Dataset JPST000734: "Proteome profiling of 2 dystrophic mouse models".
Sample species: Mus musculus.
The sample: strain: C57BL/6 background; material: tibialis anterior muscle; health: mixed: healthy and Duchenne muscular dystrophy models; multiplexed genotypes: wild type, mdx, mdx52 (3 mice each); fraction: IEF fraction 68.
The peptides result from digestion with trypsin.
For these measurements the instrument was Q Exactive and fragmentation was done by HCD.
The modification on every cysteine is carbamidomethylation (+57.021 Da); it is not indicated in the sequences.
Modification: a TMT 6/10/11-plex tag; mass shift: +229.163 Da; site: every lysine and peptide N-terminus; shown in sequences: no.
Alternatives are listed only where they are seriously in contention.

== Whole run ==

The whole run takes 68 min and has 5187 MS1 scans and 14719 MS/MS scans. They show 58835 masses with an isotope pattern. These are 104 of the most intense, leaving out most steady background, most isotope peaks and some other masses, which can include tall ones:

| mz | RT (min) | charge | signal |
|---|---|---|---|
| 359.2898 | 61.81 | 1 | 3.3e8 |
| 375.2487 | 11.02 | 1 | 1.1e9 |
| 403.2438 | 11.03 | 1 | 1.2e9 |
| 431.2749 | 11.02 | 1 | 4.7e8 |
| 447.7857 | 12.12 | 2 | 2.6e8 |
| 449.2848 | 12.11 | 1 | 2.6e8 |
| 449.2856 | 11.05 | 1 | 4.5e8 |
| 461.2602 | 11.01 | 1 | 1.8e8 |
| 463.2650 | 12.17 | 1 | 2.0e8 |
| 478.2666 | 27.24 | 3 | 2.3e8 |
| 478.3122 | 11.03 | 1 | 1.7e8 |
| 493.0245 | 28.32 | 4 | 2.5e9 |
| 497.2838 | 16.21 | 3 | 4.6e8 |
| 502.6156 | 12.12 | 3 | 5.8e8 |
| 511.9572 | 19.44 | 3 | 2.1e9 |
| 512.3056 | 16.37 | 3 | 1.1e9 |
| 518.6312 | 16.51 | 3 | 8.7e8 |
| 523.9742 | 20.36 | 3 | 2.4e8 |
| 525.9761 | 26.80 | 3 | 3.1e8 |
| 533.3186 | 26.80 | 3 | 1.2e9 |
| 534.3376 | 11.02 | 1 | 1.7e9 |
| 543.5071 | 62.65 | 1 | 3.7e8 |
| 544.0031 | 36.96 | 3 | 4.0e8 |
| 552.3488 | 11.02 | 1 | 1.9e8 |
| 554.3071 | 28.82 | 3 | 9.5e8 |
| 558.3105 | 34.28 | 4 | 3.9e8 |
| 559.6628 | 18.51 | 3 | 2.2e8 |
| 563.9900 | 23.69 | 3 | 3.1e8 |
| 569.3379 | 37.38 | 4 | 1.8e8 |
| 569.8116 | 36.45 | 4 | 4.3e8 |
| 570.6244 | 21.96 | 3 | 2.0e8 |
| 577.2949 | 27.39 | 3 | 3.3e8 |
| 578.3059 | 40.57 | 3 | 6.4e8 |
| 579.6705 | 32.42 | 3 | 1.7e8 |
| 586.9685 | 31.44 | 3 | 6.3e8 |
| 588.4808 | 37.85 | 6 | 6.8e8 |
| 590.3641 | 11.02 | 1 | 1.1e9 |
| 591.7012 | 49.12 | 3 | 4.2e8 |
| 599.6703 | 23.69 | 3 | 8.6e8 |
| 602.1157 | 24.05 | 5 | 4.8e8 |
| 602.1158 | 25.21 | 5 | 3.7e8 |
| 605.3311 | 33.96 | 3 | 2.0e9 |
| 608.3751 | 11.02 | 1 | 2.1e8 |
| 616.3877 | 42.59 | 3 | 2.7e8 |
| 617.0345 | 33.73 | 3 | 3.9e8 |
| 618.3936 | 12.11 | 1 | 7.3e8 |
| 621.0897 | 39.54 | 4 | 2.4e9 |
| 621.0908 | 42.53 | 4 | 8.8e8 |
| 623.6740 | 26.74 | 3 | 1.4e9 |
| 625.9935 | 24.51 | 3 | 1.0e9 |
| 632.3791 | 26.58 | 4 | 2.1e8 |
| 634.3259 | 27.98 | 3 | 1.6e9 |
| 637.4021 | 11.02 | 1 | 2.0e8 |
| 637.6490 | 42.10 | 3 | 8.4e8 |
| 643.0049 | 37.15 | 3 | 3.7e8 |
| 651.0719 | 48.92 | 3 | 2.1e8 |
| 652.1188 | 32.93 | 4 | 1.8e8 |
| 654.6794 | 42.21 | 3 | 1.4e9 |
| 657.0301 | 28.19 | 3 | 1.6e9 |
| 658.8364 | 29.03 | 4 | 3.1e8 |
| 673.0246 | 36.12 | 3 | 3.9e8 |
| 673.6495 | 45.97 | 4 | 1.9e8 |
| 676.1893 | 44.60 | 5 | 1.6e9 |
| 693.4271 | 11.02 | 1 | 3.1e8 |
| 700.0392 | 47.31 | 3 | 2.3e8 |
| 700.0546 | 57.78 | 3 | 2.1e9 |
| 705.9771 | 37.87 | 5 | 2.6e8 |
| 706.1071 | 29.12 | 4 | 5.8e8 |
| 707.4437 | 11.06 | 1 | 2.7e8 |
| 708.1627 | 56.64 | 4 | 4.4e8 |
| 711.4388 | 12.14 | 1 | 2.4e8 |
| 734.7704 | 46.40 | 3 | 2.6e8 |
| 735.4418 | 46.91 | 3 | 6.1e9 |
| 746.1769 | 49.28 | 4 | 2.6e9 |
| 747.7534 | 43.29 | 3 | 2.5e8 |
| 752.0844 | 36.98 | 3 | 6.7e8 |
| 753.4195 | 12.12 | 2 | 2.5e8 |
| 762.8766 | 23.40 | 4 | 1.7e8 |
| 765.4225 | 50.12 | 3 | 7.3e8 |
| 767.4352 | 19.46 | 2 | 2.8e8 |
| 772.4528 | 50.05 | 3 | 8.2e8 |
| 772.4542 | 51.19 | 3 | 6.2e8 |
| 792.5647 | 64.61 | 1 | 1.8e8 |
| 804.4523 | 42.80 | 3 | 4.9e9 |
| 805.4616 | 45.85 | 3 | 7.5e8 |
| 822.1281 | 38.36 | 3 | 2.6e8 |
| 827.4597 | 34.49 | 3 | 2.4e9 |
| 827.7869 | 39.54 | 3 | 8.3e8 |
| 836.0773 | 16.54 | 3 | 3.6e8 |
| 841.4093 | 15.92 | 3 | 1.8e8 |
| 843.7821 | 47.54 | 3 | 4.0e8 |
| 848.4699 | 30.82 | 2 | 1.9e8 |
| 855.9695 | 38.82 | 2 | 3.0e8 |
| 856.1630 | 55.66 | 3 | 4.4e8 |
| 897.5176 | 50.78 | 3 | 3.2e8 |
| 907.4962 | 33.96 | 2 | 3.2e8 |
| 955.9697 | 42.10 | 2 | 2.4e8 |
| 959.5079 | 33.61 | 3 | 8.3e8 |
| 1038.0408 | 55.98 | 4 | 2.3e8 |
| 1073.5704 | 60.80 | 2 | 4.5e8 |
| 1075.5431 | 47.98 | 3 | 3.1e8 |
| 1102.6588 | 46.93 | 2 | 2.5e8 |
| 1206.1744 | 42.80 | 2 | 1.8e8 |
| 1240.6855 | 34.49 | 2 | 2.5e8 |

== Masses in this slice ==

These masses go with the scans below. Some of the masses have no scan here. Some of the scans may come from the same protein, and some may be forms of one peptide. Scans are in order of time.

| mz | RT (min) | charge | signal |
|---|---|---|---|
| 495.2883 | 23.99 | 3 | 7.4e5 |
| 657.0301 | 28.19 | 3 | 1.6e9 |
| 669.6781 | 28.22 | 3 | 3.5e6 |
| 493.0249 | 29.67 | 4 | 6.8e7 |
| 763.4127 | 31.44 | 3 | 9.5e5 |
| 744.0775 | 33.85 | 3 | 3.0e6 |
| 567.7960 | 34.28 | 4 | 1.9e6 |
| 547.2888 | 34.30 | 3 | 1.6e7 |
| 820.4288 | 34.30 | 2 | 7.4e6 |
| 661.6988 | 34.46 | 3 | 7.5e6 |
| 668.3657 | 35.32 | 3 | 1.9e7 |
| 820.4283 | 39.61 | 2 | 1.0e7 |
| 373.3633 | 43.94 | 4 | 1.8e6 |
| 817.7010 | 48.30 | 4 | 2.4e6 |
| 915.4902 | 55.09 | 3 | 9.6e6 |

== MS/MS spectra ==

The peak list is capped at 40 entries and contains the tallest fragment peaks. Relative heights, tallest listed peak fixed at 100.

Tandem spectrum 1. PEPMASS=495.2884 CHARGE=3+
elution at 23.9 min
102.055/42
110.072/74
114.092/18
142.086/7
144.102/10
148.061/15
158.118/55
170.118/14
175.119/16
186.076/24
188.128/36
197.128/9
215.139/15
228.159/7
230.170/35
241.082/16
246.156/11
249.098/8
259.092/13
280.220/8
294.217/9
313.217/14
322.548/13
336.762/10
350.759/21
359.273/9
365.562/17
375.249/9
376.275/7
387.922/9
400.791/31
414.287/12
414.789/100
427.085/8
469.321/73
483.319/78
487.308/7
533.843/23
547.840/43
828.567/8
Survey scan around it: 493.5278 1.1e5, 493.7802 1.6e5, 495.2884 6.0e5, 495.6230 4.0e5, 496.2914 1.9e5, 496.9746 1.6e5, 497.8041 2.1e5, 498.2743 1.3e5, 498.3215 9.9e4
Best match: KIQHELEE (0.50); or KLQHELEE (0.50)
Source protein: Myosin-4 (Myh4, Q5SX39) (or a close relative)
Annotation for the first candidate: 414.79 (b3++), 483.32 (b4++), 110.07 (H immonium), 547.84 (b5++), 102.06 (E immonium), 230.17 (cleaved tag), 350.76 (b2++), 148.06 (y1), 259.09 (y2-H2O), 294.22 (b1++), 828.57 (b3)

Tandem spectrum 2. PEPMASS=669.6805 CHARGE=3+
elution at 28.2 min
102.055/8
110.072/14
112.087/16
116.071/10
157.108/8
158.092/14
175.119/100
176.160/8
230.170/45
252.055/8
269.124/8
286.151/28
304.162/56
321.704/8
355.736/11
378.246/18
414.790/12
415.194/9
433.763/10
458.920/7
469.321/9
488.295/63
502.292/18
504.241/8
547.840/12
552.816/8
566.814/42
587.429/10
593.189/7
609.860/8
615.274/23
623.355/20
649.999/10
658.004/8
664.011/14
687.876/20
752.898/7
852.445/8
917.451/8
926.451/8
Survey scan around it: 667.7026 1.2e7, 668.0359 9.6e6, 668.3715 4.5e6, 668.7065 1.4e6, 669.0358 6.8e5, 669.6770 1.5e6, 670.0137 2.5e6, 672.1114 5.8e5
Best match: KIQHELEEAEER plus a calcium ion in place of two protons (+37.947 Da), site not determined (0.45); or KLQHELEEAEER with a calcium ion in place of two protons (+37.947 Da) (unlocalised) (0.45)
Source protein: Myosin-4 (Myh4, Q5SX39) (or a close relative)
Annotation for the first candidate: 175.12 (y1), 304.16 (y2), 230.17 (cleaved tag), 566.81 (b5++), 286.15 (y2-H2O), 615.27 (y5-H2O), 687.88 (b7++), 623.36 (b6++), 112.09 (R-NH3 immonium), 158.09 (y1-NH3), 110.07 (H immonium), 414.79 (b3++), 587.43 (b1), 415.19 (y3-H2O), 852.45 (b10++), 504.24 (y4), 102.06 (E immonium), 157.11 (y1-H2O)

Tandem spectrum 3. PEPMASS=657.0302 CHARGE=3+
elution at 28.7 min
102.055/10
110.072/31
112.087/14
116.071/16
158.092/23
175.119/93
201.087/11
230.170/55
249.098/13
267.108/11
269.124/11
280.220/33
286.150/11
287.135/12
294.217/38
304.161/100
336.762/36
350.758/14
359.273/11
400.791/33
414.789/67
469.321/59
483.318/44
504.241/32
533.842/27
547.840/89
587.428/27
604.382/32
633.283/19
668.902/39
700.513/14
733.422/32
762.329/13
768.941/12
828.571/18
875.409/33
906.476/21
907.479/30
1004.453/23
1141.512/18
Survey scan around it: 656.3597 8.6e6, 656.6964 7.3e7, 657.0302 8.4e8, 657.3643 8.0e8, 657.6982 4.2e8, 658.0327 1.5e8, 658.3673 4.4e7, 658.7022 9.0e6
Best match: KIQHELEEAEER (0.50); or KLQHELEEAEER (0.50)
Source protein: Myosin-4 (Myh4, Q5SX39) (or a close relative)
Annotation for the first candidate: 304.16 (y2), 175.12 (y1), 547.84 (b5++), 414.79 (b3++), 230.17 (cleaved tag), 483.32 (b4++), 668.90 (b7++), 294.22 (b1++), 875.41 (y7), 604.38 (b6++), 504.24 (y4), 733.42 (b8++), 110.07 (H immonium), 587.43 (b1), 158.09 (y1-NH3), 1004.45 (y8), 633.28 (y5), 828.57 (b3), 1141.51 (y9), 700.51 (b2), 112.09 (R-NH3 immonium), 350.76 (b2++), 249.10 (int. HE-H2O), 762.33 (y6), 287.14 (y2-NH3), 768.94 (b9++), 267.11 (int. HE), 201.09 (int. EA), 286.15 (y2-H2O), 102.06 (E immonium)

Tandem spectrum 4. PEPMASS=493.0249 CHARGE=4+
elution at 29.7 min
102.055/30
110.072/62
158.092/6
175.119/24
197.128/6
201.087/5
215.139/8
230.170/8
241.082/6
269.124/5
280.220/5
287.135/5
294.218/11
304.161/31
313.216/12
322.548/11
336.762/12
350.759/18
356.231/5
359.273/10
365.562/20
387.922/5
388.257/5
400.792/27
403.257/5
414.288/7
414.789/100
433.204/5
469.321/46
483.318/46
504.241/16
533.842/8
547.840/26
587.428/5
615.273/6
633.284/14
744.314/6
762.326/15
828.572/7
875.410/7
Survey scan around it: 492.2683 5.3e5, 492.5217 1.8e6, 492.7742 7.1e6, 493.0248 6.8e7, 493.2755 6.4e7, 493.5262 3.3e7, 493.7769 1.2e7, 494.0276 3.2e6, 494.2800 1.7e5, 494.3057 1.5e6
Best match: KIQHELEEAEER (0.50); or KLQHELEEAEER (0.50)
Source protein: Myosin-4 (Myh4, Q5SX39) (or a close relative)
Annotation for the first candidate: 414.79 (b3++), 110.07 (H immonium), 483.32 (b4++), 304.16 (y2), 102.06 (E immonium), 547.84 (b5++), 175.12 (y1), 365.56 (b5+++), 350.76 (b2++), 504.24 (y4), 762.33 (y6), 633.28 (y5), 322.55 (b4+++), 294.22 (b1++), 230.17 (cleaved tag), 875.41 (y7), 828.57 (b3), 615.27 (y5-H2O), 158.09 (y1-NH3), 744.31 (y6-H2O), 201.09 (int. EA), 287.14 (y2-NH3), 587.43 (b1), 433.20 (y3), 403.26 (b6+++)

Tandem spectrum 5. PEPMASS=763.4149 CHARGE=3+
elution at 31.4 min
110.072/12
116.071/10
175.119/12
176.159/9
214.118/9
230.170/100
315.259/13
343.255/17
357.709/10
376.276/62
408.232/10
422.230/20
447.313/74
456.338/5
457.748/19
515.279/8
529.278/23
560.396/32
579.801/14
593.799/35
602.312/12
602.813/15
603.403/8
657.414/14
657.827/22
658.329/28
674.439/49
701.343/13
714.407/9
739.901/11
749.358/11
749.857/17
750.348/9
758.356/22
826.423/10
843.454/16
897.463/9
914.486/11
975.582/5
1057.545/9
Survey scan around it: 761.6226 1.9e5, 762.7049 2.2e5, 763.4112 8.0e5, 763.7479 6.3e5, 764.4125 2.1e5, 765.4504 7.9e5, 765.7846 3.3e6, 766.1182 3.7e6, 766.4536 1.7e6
Best match: RQAEEAE(me)EQSNVNLAK (0.90)
Source protein: Myosin-4 (Myh4, Q5SX39) (or a close relative)
Annotation: 230.17 (cleaved tag), 447.31 (y2), 376.28 (y1), 674.44 (y4), 593.80 (b8++), 560.40 (y3), 658.33 (b9++ M+1), 529.28 (b7++), 657.83 (b9++), 422.23 (b5++), 457.75 (b6++), 749.86 (b11-NH3++), 843.45 (b5), 657.41 (y4-NH3), 701.34 (b10++), 749.36 (b11-H2O++), 914.49 (b6), 826.42 (b5-NH3), 357.71 (b4++), 714.41 (b4), 897.46 (b6-NH3), 214.12 (int. NV), 1057.55 (b7)

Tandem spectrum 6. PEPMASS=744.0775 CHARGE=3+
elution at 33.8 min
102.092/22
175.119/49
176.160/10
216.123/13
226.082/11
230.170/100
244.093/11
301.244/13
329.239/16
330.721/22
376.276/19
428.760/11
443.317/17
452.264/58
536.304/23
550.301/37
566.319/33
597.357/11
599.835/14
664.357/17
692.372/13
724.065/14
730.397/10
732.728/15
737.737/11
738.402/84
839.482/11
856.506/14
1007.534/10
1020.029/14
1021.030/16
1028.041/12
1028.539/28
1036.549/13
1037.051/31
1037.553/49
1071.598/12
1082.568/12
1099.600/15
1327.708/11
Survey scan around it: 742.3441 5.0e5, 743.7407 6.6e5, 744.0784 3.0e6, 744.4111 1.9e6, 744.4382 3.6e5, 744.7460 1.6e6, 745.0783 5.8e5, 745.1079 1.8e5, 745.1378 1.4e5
Best match: VRELENEVENEQKR (0.99)
Source protein: Myosin-4 (Myh4, Q5SX39)
Annotation: 230.17 (cleaved tag), 738.40 (parent-NH3+++), 452.26 (y5++), 175.12 (y1), 550.30 (b7++), 566.32 (y7++), 330.72 (y3++), 664.36 (b9++), 329.24 (b1), 1099.60 (b7), 599.84 (b8++), 856.51 (b5), 301.24 (a1), 1071.60 (a7), 1082.57 (b7-NH3), 428.76 (b5++), 244.09 (int. EN), 839.48 (b5-NH3), 226.08 (int. EN-H2O), 597.36 (b3-NH3), 1327.71 (b9)

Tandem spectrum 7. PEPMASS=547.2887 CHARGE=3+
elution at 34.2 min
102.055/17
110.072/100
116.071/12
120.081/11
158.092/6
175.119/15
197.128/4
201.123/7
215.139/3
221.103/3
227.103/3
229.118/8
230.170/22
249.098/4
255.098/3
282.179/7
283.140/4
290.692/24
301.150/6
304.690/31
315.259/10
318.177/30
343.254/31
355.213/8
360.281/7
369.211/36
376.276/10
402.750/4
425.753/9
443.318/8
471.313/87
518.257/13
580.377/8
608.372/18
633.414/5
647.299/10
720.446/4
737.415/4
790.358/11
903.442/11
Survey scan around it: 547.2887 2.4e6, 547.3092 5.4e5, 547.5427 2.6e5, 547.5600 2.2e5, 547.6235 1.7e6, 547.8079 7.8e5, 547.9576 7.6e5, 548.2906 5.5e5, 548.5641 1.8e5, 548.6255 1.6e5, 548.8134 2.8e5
Best match: IQHELE(me)EAEE(me)R (0.45); or LQHELE(me)EAEE(me)R (0.45)
Source protein: Myosin-4 (Myh4, Q5SX39) (or a close relative)
Annotation for the first candidate: 110.07 (H immonium), 471.31 (b2), 369.21 (b4++), 304.69 (b3++), 343.25 (b1), 318.18 (y2), 230.17 (cleaved tag), 608.37 (b3), 102.06 (E immonium), 175.12 (y1), 518.26 (y4), 903.44 (y7), 790.36 (y6), 315.26 (a1), 647.30 (y5), 425.75 (b5++), 443.32 (a2), 580.38 (a3), 158.09 (y1-NH3), 301.15 (y2-NH3), 737.42 (b4)

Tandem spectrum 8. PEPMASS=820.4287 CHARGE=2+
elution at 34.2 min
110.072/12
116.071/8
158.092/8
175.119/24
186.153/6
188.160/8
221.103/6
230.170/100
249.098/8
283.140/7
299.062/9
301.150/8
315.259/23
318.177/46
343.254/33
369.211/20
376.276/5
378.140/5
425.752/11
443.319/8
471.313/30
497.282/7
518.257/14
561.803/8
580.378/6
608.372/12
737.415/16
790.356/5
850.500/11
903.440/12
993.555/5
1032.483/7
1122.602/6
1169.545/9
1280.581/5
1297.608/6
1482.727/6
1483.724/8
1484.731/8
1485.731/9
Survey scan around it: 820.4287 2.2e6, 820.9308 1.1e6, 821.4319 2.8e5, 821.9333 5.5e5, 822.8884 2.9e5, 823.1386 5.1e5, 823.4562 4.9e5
Best match: IQHELE(me)EAEE(me)R (0.45); or LQHELE(me)EAEE(me)R (0.45)
Source protein: Myosin-4 (Myh4, Q5SX39) (or a close relative)
Annotation for the first candidate: 230.17 (cleaved tag), 318.18 (y2), 343.25 (b1), 471.31 (b2), 175.12 (y1), 315.26 (a1), 737.42 (b4), 518.26 (y4), 903.44 (y7), 608.37 (b3), 110.07 (H immonium), 425.75 (b5++), 850.50 (b5), 1169.55 (y9), 561.80 (b7++), 443.32 (a2), 301.15 (y2-NH3), 158.09 (y1-NH3), 497.28 (b6++), 1032.48 (y8), 1122.60 (b7), 580.38 (a3), 1297.61 (y10), 1280.58 (y10-NH3), 993.56 (b6), 790.36 (y6)

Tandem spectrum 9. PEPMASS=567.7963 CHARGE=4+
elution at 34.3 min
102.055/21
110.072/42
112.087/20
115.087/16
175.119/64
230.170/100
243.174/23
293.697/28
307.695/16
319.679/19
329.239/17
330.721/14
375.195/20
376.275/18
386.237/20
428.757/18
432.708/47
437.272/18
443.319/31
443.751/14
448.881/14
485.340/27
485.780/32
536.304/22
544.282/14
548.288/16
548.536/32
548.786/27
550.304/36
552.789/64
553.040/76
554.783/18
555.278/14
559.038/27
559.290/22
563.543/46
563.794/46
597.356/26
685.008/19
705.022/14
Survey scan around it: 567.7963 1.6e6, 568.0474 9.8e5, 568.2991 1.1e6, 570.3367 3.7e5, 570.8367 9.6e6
Relative to scan 6, this peptide measures about 37.95 Da heavier. Shared peaks include that scan's b1, b5++, b7++, y1 and y3++.
Best match: VRELENEVENEQKR with a calcium ion in place of two protons (+37.947 Da); the site is not settled (0.90)
Source protein: Myosin-4 (Myh4, Q5SX39)
Annotation: 230.17 (cleaved tag), 175.12 (y1), 563.54 (parent-NH3++++), 563.79 (parent-NH3++++ M+1), 550.30 (b7++), 485.78 (b6++), 485.34 (b2), 597.36 (b3-NH3), 243.17 (b2++), 102.06 (E immonium), 112.09 (R-NH3 immonium), 428.76 (b5++), 329.24 (b1), 307.70 (b3++), 330.72 (y3++)

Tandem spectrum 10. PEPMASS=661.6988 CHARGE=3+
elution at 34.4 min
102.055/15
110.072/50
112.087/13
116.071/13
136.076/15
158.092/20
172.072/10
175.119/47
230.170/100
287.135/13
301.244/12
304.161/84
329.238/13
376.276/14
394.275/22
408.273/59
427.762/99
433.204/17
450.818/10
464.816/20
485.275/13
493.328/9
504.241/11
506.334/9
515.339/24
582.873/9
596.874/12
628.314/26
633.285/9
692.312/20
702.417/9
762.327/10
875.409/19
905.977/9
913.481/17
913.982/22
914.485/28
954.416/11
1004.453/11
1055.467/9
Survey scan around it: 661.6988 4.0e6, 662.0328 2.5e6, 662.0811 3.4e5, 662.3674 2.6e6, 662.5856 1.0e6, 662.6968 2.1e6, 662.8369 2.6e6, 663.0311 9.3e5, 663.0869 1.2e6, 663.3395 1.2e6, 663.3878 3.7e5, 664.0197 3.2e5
Best match: none found

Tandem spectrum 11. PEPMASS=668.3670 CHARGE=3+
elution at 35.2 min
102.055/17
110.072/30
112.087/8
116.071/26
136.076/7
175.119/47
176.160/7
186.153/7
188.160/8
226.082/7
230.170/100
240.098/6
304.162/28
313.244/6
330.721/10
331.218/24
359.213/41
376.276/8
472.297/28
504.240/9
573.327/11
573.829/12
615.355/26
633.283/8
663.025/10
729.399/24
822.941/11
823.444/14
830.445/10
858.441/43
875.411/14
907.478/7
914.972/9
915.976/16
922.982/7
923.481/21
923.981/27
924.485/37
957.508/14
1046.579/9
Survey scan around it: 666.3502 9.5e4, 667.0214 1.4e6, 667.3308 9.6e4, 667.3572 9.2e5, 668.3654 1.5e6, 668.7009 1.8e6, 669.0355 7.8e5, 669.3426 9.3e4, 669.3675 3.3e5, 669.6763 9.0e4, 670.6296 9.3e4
Best match: ELE(me)NEVE(me)NEQKR (0.45); or ELE(me)NEVENE(me)QKR (0.45)
Source protein: Myosin-4 (Myh4, Q5SX39)
Annotation for the first candidate: 230.17 (cleaved tag), 175.12 (y1), 858.44 (b5), 359.21 (b1), 472.30 (b2), 615.36 (b3), 729.40 (b4), 331.22 (a1), 102.06 (E immonium), 823.44 (y11++ M+1), 957.51 (b6), 573.83 (y7++ M+1), 573.33 (y7++), 822.94 (y11++), 330.72 (y3++), 830.45 (a5), 1046.58 (y6), 112.09 (R-NH3 immonium)

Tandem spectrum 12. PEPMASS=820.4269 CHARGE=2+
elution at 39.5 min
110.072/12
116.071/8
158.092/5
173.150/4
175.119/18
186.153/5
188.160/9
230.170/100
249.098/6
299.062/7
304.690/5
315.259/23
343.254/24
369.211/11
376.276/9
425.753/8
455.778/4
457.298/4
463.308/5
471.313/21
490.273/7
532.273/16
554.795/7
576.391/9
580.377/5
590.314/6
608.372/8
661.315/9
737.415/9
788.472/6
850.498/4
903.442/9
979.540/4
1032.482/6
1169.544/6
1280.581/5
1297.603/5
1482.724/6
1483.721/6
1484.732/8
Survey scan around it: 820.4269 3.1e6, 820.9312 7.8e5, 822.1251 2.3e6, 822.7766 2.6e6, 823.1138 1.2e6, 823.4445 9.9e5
Best match: IQHELEEAE(me)E(me)R (0.45); or LQHELEEAE(me)E(me)R (0.45)
Source protein: Myosin-4 (Myh4, Q5SX39) (or a close relative)
Annotation for the first candidate: 230.17 (cleaved tag), 343.25 (b1), 315.26 (a1), 471.31 (b2), 175.12 (y1), 532.27 (y4), 110.07 (H immonium), 903.44 (y7), 737.42 (b4), 661.32 (y5), 608.37 (b3), 425.75 (b5++), 490.27 (b6++), 554.80 (b7++), 1032.48 (y8), 590.31 (b8++), 1169.54 (y9), 580.38 (a3), 1297.60 (y10), 1280.58 (y10-NH3), 158.09 (y1-NH3), 850.50 (b5), 979.54 (b6)

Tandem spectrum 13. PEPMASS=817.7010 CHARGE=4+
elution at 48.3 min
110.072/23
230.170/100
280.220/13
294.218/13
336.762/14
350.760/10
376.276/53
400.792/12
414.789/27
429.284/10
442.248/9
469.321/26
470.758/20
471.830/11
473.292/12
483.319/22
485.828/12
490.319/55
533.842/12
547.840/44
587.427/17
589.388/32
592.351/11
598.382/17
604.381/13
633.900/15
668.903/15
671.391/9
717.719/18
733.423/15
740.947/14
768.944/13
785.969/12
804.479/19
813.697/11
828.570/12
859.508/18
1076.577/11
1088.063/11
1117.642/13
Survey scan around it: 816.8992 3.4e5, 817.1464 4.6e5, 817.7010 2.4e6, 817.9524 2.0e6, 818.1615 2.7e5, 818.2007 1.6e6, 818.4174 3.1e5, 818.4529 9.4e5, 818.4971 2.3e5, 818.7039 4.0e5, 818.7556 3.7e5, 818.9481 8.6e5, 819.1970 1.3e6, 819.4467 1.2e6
Best match: KIQHELEEAE(me)ERADIAESQVNK (0.25); or KLQHELEEAE(me)ERADIAESQVNK (0.25); or KIQHELEEAEE(me)RADIAESQVNK (0.25); or KIQHELEEAEERADIAE(me)SQVNK (0.05); or another sequence or form (0.20)
Source protein: Myosin-4 (Myh4, Q5SX39) (or a close relative), if the peptide is right
Annotation for the first candidate: 230.17 (cleaved tag), 490.32 (y2), 376.28 (y1), 547.84 (b5++), 589.39 (y3), 414.79 (b3++), 110.07 (H immonium), 483.32 (b4++), 804.48 (y5), 717.72 (b14+++), 587.43 (b1), 733.42 (b8++), 668.90 (b7++), 604.38 (b6++), 1117.64 (y8), 768.94 (b9++), 294.22 (b1++), 828.57 (b3), 473.29 (y2-NH3), 350.76 (b2++)

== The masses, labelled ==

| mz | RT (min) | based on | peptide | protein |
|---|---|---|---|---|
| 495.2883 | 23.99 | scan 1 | KIQHELEE (I or L uncertain) | Myh4 (or a close relative) |
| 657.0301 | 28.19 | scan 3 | KIQHELEEAEER (I or L uncertain) | Myh4 (or a close relative) |
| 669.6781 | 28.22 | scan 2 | KIQHELEEAEER with a calcium ion in place of two protons (+37.947 Da) (unlocalised) (I or L uncertain) | Myh4 (or a close relative) |
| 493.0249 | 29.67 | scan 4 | KIQHELEEAEER (I or L uncertain) | Myh4 (or a close relative) |
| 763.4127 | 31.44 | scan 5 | RQAEEAE(me)EQSNVNLAK | Myh4 (or a close relative) |
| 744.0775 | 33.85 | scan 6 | VRELENEVENEQKR | Myh4 |
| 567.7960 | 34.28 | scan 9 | VRELENEVENEQKR and a calcium ion in place of two protons (+37.947 Da), position not fixed by the fragments | Myh4 |
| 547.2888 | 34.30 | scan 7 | IQHELE(me)EAEE(me)R (I or L uncertain) | Myh4 (or a close relative) |
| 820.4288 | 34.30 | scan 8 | IQHELE(me)EAEE(me)R (I or L uncertain) | Myh4 (or a close relative) |
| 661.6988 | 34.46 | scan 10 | unknown | - |
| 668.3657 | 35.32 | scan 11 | ELE(me)NEVE(me)NEQKR (site uncertain) | Myh4 |
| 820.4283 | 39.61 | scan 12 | IQHELEEAE(me)E(me)R (I or L uncertain) | Myh4 (or a close relative) |
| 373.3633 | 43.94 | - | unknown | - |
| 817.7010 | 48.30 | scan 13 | KIQHELEEAE(me)ERADIAESQVNK (only a guess) | Myh4 (or a close relative), if the peptide is right |
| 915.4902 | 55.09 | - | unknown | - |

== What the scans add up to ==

- Scans 1, 2, 3, 4, 5, 6, 7, 8, 9, 11 and 12: 6 peptides of Myosin-4 (Myh4, Q5SX39). These scans cover residues 1823-1836, 1884-1899 and 1902-1913 of its 1939 residues. 4 of the peptides could also come from a close relative. Scan 13 may belong here too.